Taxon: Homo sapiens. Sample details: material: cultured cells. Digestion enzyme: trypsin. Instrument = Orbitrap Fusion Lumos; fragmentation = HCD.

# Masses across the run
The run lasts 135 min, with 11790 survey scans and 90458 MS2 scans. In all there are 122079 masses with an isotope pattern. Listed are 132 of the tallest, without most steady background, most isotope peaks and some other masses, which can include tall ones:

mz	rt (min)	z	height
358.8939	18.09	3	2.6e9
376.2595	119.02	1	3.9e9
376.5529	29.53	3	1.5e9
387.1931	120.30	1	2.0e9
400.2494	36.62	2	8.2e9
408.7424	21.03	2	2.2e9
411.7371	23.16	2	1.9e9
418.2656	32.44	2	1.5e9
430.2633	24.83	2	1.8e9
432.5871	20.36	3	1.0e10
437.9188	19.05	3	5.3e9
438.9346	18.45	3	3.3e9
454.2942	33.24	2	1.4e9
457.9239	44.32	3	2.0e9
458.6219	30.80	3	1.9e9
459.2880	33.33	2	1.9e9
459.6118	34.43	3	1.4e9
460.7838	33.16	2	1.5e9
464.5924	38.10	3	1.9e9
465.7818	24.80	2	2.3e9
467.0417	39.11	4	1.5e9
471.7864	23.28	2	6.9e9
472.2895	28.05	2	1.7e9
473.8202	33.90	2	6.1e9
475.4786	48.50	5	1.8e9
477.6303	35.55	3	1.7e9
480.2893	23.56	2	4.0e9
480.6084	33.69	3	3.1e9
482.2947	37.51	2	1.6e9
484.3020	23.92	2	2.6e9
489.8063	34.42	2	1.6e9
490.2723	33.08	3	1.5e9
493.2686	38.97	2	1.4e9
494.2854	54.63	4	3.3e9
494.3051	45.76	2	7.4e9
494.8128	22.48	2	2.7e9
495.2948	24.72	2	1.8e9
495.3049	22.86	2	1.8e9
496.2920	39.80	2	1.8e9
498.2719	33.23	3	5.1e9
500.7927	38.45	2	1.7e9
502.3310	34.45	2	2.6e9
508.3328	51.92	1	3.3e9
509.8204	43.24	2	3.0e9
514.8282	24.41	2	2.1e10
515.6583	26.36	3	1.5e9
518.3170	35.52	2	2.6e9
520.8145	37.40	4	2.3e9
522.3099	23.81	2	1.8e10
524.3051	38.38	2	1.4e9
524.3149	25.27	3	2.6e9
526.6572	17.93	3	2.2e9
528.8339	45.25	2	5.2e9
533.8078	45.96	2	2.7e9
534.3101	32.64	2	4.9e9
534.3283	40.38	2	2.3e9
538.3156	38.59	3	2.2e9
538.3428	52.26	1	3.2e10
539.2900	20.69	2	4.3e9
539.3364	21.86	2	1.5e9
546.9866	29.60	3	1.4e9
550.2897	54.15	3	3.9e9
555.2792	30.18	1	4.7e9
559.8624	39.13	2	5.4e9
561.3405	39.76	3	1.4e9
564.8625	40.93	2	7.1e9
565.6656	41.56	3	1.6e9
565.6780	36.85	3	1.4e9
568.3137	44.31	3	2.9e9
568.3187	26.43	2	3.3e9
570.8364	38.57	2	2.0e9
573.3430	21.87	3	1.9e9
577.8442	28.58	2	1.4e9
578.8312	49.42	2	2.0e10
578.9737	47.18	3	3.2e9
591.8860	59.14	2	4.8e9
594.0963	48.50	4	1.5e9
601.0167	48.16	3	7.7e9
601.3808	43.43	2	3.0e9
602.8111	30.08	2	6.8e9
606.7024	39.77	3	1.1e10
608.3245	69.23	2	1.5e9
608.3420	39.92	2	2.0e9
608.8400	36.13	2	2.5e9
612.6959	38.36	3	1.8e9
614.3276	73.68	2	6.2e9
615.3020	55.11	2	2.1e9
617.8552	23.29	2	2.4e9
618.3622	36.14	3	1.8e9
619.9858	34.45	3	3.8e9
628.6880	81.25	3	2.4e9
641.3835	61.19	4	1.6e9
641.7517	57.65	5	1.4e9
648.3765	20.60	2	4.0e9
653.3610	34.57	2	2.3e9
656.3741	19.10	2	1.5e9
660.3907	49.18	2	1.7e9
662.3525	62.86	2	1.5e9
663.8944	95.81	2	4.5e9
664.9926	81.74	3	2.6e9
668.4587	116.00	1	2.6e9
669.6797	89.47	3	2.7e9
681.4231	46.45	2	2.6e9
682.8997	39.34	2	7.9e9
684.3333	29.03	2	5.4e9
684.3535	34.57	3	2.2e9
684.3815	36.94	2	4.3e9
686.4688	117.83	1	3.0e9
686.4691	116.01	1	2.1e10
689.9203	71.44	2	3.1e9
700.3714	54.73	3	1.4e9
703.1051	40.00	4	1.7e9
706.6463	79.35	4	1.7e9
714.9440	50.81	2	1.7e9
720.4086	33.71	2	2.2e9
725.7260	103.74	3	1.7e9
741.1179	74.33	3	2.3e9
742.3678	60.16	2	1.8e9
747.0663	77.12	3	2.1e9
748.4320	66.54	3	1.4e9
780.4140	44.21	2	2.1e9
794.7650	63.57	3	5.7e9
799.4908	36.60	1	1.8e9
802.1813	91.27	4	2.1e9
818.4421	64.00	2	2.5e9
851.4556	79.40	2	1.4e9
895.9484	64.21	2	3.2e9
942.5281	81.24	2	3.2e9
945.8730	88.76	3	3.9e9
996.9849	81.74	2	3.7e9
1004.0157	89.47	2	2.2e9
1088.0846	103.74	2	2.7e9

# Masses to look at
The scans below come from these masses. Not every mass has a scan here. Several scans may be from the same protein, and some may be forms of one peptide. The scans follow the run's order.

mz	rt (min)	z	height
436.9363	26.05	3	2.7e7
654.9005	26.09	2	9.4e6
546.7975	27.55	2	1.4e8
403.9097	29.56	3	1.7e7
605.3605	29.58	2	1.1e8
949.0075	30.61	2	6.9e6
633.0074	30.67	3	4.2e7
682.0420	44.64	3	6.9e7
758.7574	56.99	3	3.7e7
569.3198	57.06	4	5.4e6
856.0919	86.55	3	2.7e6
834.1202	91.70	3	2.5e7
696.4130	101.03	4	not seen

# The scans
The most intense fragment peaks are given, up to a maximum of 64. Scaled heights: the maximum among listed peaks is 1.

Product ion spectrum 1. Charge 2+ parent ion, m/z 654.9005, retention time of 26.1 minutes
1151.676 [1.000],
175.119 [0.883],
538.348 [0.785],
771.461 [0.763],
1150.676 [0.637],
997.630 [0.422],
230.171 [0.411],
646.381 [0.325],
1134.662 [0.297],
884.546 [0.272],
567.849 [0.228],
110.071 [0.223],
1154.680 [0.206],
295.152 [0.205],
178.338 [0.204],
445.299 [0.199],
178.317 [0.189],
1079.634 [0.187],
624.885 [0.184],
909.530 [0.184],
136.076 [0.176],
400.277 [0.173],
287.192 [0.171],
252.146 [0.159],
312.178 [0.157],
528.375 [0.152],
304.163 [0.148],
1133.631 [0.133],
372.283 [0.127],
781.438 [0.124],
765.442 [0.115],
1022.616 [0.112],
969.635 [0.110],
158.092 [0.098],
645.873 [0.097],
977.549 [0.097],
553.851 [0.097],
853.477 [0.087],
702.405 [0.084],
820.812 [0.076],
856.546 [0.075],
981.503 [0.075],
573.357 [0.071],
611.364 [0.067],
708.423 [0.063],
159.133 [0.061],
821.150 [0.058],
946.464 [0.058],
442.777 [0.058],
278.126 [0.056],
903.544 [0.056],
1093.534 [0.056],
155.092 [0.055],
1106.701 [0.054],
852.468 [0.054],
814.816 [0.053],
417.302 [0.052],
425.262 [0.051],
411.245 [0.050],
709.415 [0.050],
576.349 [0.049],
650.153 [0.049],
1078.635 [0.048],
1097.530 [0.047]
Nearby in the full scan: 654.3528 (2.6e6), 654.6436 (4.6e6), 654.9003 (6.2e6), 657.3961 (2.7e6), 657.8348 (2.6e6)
Peptide matches:
* GIK[TMT6plex]QDLIHR - 0.95
From: SAP domain-containing ribonucleoprotein (SARNP, P82979)
Labelled peaks: y1 at 175.119 | y4 at 538.348 | b5 at 771.461 | b7 at 997.630 | tag ion at 230.171 | b6 at 884.546 | b8^2 at 567.849 | imm H at 110.071 | y2-NH3 at 295.152 | y2 at 312.178 | b3 at 528.375 | y6 at 781.438 | a7 at 969.635 | y1-NH3 at 158.092 | a6 at 856.546 | b6^2 at 442.777 | y3 at 425.262

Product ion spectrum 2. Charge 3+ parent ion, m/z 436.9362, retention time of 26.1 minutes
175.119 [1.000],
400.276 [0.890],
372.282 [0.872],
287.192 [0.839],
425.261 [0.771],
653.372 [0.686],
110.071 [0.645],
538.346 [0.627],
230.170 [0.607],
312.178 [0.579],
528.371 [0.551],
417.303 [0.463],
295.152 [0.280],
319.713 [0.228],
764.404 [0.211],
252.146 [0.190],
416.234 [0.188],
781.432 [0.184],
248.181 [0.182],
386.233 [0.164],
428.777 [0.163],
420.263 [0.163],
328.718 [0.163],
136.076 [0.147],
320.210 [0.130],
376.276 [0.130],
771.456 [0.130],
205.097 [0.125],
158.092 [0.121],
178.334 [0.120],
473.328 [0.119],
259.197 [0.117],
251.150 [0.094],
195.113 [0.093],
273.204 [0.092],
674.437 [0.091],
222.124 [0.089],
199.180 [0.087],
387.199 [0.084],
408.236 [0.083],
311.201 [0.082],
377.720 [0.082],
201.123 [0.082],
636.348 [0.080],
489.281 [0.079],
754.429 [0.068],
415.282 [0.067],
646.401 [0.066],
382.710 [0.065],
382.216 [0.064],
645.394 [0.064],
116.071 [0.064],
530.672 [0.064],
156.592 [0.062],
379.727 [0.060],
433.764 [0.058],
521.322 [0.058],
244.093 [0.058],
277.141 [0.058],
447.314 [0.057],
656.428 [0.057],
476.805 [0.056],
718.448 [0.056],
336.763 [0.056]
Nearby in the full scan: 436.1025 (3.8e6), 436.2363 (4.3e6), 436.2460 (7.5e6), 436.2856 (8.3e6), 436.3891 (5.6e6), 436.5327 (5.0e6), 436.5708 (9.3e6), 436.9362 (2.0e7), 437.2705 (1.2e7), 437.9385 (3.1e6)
The same neutral mass as scan 1, in a different charge state and at about the same time. The peaks in common include that scan's b3, b5, y1, y2, y3, y4 and y6.
Peptide matches:
* GIK[TMT6plex]QDLIHR - 0.99
From: SAP domain-containing ribonucleoprotein (SARNP, P82979)
Labelled peaks: y1 at 175.119 | y3 at 425.261 | y5 at 653.372 | imm H at 110.071 | y4 at 538.346 | tag ion at 230.170 | y2 at 312.178 | b3 at 528.371 | y2-NH3 at 295.152 | b4-H2O^2 at 319.713 | y6-NH3 at 764.404 | y6 at 781.432 | b5^2 at 386.233 | b4^2 at 328.718 | b5 at 771.456 | y1-NH3 at 158.092 | int IH at 251.150 | y3-NH3 at 408.236 | b5-NH3^2 at 377.720 | y5-NH3 at 636.348 | b5-NH3 at 754.429 | y6-NH3^2 at 382.710 | y6-H2O^2 at 382.216 | y2^2 at 156.592 | b6-H2O^2 at 433.764 | y4-NH3 at 521.322 | int QD at 244.093 | b4 at 656.428

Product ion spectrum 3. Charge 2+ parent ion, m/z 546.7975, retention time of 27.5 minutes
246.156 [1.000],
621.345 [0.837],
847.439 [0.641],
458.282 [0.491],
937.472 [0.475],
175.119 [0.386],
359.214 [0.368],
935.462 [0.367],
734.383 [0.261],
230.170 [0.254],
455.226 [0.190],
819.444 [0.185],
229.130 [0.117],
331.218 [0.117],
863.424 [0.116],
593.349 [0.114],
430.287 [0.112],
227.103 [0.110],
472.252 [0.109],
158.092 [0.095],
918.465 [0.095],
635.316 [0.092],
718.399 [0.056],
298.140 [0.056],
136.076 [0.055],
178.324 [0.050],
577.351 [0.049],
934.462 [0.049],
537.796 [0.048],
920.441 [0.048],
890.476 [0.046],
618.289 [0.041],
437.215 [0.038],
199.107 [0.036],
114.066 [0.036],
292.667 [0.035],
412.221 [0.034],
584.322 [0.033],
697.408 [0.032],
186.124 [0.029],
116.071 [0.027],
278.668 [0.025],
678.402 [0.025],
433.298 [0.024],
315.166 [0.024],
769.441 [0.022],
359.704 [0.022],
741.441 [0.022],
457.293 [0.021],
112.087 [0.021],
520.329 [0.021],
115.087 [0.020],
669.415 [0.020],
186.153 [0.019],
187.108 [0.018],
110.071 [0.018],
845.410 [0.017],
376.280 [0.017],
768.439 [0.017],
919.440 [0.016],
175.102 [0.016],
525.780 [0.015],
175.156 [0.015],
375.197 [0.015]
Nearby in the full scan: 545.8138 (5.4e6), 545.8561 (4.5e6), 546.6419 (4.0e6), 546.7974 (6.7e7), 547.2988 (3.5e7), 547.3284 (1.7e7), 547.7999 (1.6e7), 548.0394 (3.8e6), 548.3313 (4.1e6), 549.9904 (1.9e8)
Peptide matches:
* [TMT6plex]-EVYPEAR - 0.99
From: Histone deacetylase complex subunit SAP18 (SAP18, O00422)
Labelled peaks: y2 at 246.156 | b3 at 621.345 | b5 at 847.439 | b2 at 458.282 | y1 at 175.119 | b1 at 359.214 | y6 at 734.383 | tag ion at 230.170 | y4-NH3 at 455.226 | a5 at 819.444 | y2-NH3 at 229.130 | a1 at 331.218 | a3 at 593.349 | a2 at 430.287 | int PE at 227.103 | y4 at 472.252 | y1-NH3 at 158.092 | y5 at 635.316 | b4 at 718.399 | int PEA at 298.140 | imm Y at 136.076 | precursor-H2O^2 at 537.796 | y5-NH3 at 618.289 | int PE-CO at 199.107 | imm R-NH3 at 112.087 | y3 at 375.197

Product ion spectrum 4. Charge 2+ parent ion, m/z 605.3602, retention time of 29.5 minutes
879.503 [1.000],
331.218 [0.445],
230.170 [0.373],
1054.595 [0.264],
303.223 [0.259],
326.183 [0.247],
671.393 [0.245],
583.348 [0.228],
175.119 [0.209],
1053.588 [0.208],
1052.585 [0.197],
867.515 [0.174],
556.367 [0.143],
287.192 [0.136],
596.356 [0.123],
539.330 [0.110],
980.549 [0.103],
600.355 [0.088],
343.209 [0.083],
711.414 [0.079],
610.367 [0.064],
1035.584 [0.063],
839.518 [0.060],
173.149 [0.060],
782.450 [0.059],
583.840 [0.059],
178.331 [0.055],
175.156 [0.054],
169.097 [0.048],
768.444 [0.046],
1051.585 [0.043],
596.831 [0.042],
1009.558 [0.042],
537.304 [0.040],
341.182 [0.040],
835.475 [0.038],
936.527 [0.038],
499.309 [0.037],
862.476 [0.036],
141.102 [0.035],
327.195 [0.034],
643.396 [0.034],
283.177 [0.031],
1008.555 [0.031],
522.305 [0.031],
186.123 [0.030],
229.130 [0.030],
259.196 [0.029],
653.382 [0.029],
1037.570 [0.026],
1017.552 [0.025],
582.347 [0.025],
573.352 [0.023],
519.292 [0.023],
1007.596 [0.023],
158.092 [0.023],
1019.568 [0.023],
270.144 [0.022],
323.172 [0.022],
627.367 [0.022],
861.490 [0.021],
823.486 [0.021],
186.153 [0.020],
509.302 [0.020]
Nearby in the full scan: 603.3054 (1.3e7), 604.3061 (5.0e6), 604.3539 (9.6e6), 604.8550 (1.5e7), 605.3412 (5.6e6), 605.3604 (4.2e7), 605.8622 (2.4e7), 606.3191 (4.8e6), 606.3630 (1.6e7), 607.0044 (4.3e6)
Peptide matches:
* [TMT6plex]-TPATAPVPAR - 0.99
From: DNA repair protein XRCC1 (XRCC1, P18887)
Labelled peaks: y9 at 879.503 | b1 at 331.218 | tag ion at 230.170 | a1 at 303.223 | y3-NH3 at 326.183 | b5 at 671.393 | y1 at 175.119 | b7 at 867.515 | precursor-H2O^2 at 596.356 | y5 at 539.330 | b4 at 600.355 | y3 at 343.209 | y7 at 711.414 | y6 at 610.367 | a7 at 839.518 | y8 at 782.450 | int PA at 169.097 | b6 at 768.444 | int PATAPV at 537.304 | int PATA at 341.182 | b3 at 499.309 | y9-NH3 at 862.476 | int PA-CO at 141.102 | a5 at 643.396 | y5-NH3 at 522.305 | y2-NH3 at 229.130 | b5-H2O at 653.382 | b4-H2O at 582.347 | y1-NH3 at 158.092 | int PAT at 270.144 | y9-H2O at 861.490

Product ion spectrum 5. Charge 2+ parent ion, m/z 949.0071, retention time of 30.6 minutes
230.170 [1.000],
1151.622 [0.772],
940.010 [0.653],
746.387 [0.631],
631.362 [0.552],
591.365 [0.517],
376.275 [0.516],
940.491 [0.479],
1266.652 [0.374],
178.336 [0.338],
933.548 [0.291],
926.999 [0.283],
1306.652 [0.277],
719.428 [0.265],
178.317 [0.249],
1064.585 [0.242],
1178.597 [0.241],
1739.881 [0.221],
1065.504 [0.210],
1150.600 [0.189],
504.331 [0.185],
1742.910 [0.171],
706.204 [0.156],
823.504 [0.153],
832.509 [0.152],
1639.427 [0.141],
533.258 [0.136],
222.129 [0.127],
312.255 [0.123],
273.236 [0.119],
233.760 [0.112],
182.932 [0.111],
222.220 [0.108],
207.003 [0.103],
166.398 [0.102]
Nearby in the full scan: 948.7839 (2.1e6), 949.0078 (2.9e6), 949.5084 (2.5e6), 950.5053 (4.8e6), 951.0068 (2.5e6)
Peptide matches:
* [TMT6plex]-KGTDDSMTLQSQK[TMT6plex] - 0.85
* K[TMT6plex]GTDDSMTLQSQK[TMT6plex] - 0.10
From: Histone deacetylase complex subunit SAP18 (SAP18, O00422)
Labelled peaks, taking the likeliest candidate: tag ion at 230.170 | y8 at 1151.622 | precursor-H2O^2 at 940.010 | b5 at 746.387 | b4 at 631.362 | y3 at 591.365 | y1 at 376.275 | precursor-NH3^2 at 940.491 | y9 at 1266.652 | y6 at 933.548 | b10 at 1306.652 | y4 at 719.428 | y7 at 1064.585 | b9 at 1178.597 | b8 at 1065.504 | a9 at 1150.600 | y2 at 504.331 | y5 at 832.509 | b8^2 at 533.258

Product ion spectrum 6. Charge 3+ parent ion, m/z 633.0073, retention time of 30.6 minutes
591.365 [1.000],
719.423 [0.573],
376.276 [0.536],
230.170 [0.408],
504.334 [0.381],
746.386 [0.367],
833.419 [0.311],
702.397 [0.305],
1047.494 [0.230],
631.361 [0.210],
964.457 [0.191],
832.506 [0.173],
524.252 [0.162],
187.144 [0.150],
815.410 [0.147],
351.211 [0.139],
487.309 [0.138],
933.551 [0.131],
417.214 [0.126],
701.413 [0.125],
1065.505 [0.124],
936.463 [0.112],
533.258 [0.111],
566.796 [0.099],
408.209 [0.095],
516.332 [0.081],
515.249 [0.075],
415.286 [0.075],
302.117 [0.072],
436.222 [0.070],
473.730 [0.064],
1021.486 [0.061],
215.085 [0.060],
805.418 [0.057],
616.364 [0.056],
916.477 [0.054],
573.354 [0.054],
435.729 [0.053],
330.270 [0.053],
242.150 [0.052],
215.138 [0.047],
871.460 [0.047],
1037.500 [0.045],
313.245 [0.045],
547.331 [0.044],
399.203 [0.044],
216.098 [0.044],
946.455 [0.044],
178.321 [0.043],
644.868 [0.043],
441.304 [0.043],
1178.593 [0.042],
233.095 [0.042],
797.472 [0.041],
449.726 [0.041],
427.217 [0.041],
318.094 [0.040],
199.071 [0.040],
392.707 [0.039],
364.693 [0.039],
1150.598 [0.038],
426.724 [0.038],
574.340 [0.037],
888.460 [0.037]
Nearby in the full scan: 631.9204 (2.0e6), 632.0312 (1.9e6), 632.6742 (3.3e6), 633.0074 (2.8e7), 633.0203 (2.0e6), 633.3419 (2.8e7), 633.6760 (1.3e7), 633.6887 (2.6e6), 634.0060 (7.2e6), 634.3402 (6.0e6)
Same neutral mass as scan 5, in a different charge state and at about the same time. A modification may sit on another residue here, which would move the fragments between the two sites. Shared peaks include scan 5's b8^2, b9, y1, y2, y3, y4, y5 and y6.
Peptide matches:
* K[TMT6plex]GTDDSMTLQSQK[TMT6plex] - 0.98
From: Histone deacetylase complex subunit SAP18 (SAP18, O00422)
Labelled peaks: y3 at 591.365 | y4 at 719.423 | y1 at 376.276 | tag ion at 230.170 | y2 at 504.334 | b5 at 746.386 | b6 at 833.419 | y4-NH3 at 702.397 | b8-H2O at 1047.494 | b4 at 631.361 | b7 at 964.457 | y5 at 832.506 | b8-H2O^2 at 524.252 | int TL-CO at 187.144 | b6-H2O at 815.410 | y4-H2O^2 at 351.211 | y2-NH3 at 487.309 | y6 at 933.551 | b6^2 at 417.214 | y4-H2O at 701.413 | b8 at 1065.505 | a7 at 936.463 | b8^2 at 533.258 | b6-H2O^2 at 408.209 | b3 at 516.332 | b2 at 415.286 | b7-H2O^2 at 473.730 | int MT-H2O at 215.085 | y3-H2O at 573.354 | a1 at 330.270 | int LQ at 242.150 | int TL at 215.138 | int QS at 216.098 | b7-H2O at 946.455 | b9 at 1178.593 | int MT at 233.095 | int DDS at 318.094 | b5-H2O^2 at 364.693 | a9 at 1150.598 | y3-NH3 at 574.340

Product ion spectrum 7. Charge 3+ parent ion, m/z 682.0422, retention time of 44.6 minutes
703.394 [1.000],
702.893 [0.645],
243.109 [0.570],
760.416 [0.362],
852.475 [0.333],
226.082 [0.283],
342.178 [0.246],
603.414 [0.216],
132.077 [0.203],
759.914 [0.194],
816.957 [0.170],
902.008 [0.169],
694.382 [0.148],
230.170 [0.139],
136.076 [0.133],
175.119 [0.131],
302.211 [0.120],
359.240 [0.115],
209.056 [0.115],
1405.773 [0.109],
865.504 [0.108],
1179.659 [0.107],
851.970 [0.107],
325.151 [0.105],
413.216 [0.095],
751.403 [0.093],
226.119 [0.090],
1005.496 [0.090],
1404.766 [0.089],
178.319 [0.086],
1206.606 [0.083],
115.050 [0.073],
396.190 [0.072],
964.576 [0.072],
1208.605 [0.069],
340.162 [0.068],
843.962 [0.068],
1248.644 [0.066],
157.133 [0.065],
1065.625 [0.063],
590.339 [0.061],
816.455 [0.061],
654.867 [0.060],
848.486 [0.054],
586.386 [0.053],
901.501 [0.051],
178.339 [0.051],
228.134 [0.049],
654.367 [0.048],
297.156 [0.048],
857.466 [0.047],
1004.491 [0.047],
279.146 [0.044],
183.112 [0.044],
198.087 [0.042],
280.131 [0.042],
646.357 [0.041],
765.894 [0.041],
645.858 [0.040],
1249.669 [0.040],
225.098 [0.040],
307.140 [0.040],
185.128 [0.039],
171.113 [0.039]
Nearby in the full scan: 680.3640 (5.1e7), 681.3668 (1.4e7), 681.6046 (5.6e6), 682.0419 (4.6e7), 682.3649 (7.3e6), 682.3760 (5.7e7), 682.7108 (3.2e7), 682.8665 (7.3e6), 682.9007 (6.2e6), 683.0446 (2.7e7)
Peptide matches:
* NQVALNPQNTVFDAK[TMT6plex]R - 0.99
From: Heat shock 70 kDa protein 1A (HSPA1A, P0DMV8)
Labelled peaks: y10^2 iso1 at 703.394 | y10^2 at 702.893 | b2 at 243.109 | b2-NH3 at 226.082 | b3 at 342.178 | y3 at 603.414 | y11^2 at 759.914 | y10-NH3^2 at 694.382 | tag ion at 230.170 | y1 at 175.119 | y3^2 at 302.211 | y10 iso1 at 1405.773 | y5 at 865.504 | y8 at 1179.659 | y13^2 at 851.970 | b3-NH3 at 325.151 | b4 at 413.216 | y11-NH3^2 at 751.403 | int PQ at 226.119 | y10 at 1404.766 | b4-NH3 at 396.190 | y6 at 964.576 | int NPQ at 340.162 | int AL-CO at 157.133 | y7 at 1065.625 | y8^2 at 590.339 | y12^2 at 816.455 | y9^2 iso1 at 654.867 | y5-NH3 at 848.486 | y3-NH3 at 586.386 | y14^2 at 901.501 | int QV at 228.134 | y9^2 at 654.367 | y9-NH3^2 iso1 at 646.357 | y9-NH3^2 at 645.858 | b2-H2O at 225.098 | int AL at 185.128 | int VA at 171.113

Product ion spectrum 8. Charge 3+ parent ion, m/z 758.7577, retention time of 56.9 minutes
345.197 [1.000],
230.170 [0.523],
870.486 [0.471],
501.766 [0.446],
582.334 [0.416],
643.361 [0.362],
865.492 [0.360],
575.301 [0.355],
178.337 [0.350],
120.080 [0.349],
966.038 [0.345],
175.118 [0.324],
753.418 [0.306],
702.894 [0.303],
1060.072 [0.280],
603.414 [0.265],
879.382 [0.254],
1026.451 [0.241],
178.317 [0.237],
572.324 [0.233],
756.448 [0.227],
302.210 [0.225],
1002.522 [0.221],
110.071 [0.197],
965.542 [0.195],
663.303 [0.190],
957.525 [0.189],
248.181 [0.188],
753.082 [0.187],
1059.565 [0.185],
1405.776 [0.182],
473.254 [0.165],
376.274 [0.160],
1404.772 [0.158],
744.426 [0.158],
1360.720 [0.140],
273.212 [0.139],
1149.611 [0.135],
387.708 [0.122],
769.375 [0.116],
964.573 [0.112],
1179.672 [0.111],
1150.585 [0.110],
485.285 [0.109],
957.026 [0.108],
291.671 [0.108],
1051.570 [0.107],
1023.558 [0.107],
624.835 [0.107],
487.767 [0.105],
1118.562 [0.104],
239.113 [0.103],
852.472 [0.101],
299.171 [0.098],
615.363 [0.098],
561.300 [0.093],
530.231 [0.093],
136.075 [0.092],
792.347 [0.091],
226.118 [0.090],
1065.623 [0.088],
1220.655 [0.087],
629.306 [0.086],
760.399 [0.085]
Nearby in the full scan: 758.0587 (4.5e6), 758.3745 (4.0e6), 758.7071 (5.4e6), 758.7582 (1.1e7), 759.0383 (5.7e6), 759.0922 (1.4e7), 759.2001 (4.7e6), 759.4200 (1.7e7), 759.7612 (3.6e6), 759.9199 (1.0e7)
Compared with scan 7, this peptide measures about 230.15 Da heavier. The peaks in common include scan 7's y1, y3, y3^2, y6, y7, y8, y10 and y10^2. Shifted by that mass: that scan's b2 to 473.254, b3 to 572.324, b4 to 643.361.
Peptide matches:
* [TMT6plex]-N[Deamidated]QVALNPQNTVFDAK[TMT6plex]R - 0.99
From: Heat shock 70 kDa protein 1A (HSPA1A, P0DMV8)
Labelled peaks: b1 at 345.197 | tag ion at 230.170 | b6 at 870.486 | b4 at 643.361 | imm F at 120.080 | y15^2 iso1 at 966.038 | y1 at 175.118 | precursor-NH3^3 iso1 at 753.418 | y10^2 at 702.894 | y3 at 603.414 | b3 at 572.324 | b5 at 756.448 | y3^2 at 302.210 | y15^2 at 965.542 | y15-NH3^2 iso1 at 957.525 | precursor-NH3^3 at 753.082 | y10 iso1 at 1405.776 | b2 at 473.254 | y10 at 1404.772 | y6 at 964.573 | y8 at 1179.672 | y15-NH3^2 at 957.026 | b6-H2O at 852.472 | int QVA at 299.171 | a4 at 615.363 | int PQ at 226.118 | y7 at 1065.623

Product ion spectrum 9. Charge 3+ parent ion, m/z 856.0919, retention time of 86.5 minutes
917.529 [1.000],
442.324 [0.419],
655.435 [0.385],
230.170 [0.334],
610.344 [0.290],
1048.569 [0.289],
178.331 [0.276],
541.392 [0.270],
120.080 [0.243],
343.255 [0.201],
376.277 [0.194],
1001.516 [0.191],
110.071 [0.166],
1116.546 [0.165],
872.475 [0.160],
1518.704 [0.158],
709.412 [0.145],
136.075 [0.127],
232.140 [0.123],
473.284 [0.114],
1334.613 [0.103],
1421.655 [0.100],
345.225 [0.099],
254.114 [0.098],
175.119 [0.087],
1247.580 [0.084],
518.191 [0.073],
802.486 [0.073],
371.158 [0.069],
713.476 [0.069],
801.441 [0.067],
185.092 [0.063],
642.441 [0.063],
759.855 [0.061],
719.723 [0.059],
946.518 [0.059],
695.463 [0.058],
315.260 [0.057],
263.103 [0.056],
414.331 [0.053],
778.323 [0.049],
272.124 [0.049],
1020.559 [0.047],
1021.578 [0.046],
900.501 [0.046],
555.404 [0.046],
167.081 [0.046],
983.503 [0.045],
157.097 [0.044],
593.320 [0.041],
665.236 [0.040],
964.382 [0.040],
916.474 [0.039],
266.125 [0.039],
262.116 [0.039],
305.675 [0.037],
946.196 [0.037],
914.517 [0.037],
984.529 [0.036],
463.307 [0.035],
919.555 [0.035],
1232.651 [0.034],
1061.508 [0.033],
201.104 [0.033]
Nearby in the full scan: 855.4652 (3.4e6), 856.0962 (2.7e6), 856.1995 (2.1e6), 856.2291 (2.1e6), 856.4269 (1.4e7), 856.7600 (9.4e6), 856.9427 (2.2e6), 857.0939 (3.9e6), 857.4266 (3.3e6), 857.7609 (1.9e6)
Peptide matches:
* [TMT6plex]-LVVNFDMPSSMDEYVHQIGR - 0.99
From: Probable ATP-dependent RNA helicase DDX59 (DDX59, Q5T1V6)
Labelled peaks: b6 at 917.529 | b2 at 442.324 | b4 at 655.435 | tag ion at 230.170 | y5 at 610.344 | b7 at 1048.569 | b3 at 541.392 | imm F at 120.080 | b1 at 343.255 | y8 at 1001.516 | imm H at 110.071 | y9 at 1116.546 | y7 at 872.475 | y13 at 1518.704 | y6 at 709.412 | imm Y at 136.075 | y2 at 232.140 | y4 at 473.284 | y11 at 1334.613 | y12 at 1421.655 | y3 at 345.225 | int PSS-H2O at 254.114 | y1 at 175.119 | y10 at 1247.580 | int PSSMD at 518.191 | int PS at 185.092 | y13^2 at 759.855 | a1 at 315.260 | int FD at 263.103 | a2 at 414.331 | int PSS at 272.124 | b6-NH3 at 900.501 | int PS-H2O at 167.081 | y8-H2O at 983.503 | int PS-CO at 157.097 | y5-NH3 at 593.320 | int HQ at 266.125 | y5^2 at 305.675 | b9 at 1232.651

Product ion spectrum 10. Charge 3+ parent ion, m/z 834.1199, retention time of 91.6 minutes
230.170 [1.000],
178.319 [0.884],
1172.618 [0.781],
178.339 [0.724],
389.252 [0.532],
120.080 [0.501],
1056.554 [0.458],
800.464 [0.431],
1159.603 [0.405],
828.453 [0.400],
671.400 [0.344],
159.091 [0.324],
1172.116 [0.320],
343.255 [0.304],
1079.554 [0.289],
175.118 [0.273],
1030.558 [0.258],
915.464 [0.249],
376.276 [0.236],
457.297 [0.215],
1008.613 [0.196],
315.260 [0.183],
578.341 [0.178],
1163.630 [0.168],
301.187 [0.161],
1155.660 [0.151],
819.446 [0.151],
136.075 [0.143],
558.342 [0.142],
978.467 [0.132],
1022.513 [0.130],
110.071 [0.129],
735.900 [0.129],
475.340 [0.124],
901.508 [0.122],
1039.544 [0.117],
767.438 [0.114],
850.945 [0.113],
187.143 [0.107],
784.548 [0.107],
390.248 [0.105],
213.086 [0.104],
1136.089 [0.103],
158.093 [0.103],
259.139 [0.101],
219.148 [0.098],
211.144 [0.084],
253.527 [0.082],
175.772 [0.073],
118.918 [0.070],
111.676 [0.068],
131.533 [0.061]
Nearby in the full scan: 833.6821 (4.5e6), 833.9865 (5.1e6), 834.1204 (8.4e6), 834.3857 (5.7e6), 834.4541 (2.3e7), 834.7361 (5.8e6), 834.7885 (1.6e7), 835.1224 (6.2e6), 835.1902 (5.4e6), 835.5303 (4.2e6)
Peptide matches:
* [TMT6plex]-LNTLETEEWFFK[TMT6plex]DITR - 0.99
From: Tyrosine-protein kinase Lyn (LYN, P07948)
Labelled peaks: tag ion at 230.170 | y3 at 389.252 | imm F at 120.080 | b13^2 at 1056.554 | b5 at 800.464 | b8 at 1159.603 | precursor-NH3^3 at 828.453 | imm W at 159.091 | b1 at 343.255 | y15^2 at 1079.554 | y1 at 175.118 | b7 at 1030.558 | y12^2 at 915.464 | b2 at 457.297 | y6 at 1008.613 | a1 at 315.260 | y7^2 at 578.341 | b15^2 at 1163.630 | y7 at 1155.660 | b3 at 558.342 | y14^2 at 1022.513 | y9^2 at 735.900 | b6 at 901.508 | y11^2 at 850.945 | y1-NH3 at 158.093 | y2-NH3 at 259.139

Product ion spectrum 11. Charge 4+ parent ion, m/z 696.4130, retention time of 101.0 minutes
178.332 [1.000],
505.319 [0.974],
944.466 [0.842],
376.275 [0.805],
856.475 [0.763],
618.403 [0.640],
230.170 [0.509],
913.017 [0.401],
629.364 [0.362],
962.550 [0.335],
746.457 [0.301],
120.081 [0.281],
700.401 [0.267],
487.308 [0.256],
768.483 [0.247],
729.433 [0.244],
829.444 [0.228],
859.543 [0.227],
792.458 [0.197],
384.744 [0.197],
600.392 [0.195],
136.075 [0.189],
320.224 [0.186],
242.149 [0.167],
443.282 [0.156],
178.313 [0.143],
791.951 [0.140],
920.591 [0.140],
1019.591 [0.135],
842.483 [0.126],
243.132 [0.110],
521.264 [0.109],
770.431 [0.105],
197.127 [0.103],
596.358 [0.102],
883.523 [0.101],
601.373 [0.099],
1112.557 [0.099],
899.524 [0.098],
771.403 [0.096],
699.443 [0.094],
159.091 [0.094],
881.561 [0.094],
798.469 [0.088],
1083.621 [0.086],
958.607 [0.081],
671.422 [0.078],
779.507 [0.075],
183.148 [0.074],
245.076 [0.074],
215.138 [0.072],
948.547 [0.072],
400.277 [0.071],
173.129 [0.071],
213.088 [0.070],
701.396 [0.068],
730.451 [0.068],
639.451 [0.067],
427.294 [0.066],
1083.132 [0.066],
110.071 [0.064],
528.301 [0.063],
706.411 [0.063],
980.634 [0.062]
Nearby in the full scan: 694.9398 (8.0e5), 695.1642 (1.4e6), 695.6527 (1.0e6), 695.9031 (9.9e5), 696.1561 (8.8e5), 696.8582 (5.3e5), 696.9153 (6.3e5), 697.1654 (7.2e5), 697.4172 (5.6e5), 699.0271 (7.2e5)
Peptide matches:
* [TMT6plex]-VNWAEDPALK[TMT6plex]EIVLQLEK[TMT6plex] - 0.99
From: Centromere protein H (CENPH, Q9H3R5)
Labelled peaks: y2 at 505.319 | b6 at 944.466 | y1 at 376.275 | b11^2 at 856.475 | y3 at 618.403 | tag ion at 230.170 | b12^2 at 913.017 | b3 at 629.364 | b13^2 at 962.550 | y4 at 746.457 | b4 at 700.401 | y2-H2O at 487.308 | int PALK[TMT6plex]E at 768.483 | y4-NH3 at 729.433 | b5 at 829.444 | y5 at 859.543 | b10^2 iso1 at 792.458 | y3-H2O at 600.392 | int LQ at 242.149 | b2 at 443.282 | b10^2 at 791.951 | int EI at 243.132 | a3 at 601.373 | b8 at 1112.557 | imm W at 159.091 | int PALK[TMT6plex]EI at 881.561 | y6 at 958.607 | y9^2 at 779.507 | int ED at 245.076 | int EI-CO at 215.138 | int DP at 213.088 | b15^2 at 1083.132

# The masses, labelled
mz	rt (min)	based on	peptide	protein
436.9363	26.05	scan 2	GIK[TMT6plex]QDLIHR	SARNP
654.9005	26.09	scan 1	GIK[TMT6plex]QDLIHR	SARNP
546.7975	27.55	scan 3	[TMT6plex]-EVYPEAR	SAP18
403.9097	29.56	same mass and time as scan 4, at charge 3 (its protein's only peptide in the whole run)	[TMT6plex]-TPATAPVPAR	XRCC1 (rests on one peptide)
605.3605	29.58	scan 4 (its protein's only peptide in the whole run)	[TMT6plex]-TPATAPVPAR	XRCC1 (rests on one peptide)
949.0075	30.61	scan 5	[TMT6plex]-KGTDDSMTLQSQK[TMT6plex] (site uncertain)	SAP18
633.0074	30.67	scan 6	K[TMT6plex]GTDDSMTLQSQK[TMT6plex]	SAP18
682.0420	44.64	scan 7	NQVALNPQNTVFDAK[TMT6plex]R	HSPA1A
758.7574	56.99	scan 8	[TMT6plex]-N[Deamidated]QVALNPQNTVFDAK[TMT6plex]R	HSPA1A
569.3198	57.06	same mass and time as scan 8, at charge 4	[TMT6plex]-N[Deamidated]QVALNPQNTVFDAK[TMT6plex]R	HSPA1A
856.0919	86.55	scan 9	[TMT6plex]-LVVNFDMPSSMDEYVHQIGR	DDX59
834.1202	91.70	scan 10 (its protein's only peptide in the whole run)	[TMT6plex]-LNTLETEEWFFK[TMT6plex]DITR	LYN (rests on one peptide)
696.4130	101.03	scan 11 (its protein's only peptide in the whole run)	[TMT6plex]-VNWAEDPALK[TMT6plex]EIVLQLEK[TMT6plex]	CENPH (rests on one peptide)

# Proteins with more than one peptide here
- Scans 3, 5 and 6: 2 peptides of Histone deacetylase complex subunit SAP18 (SAP18, O00422). These scans cover residues 75-81 and 114-126 of its 153 residues.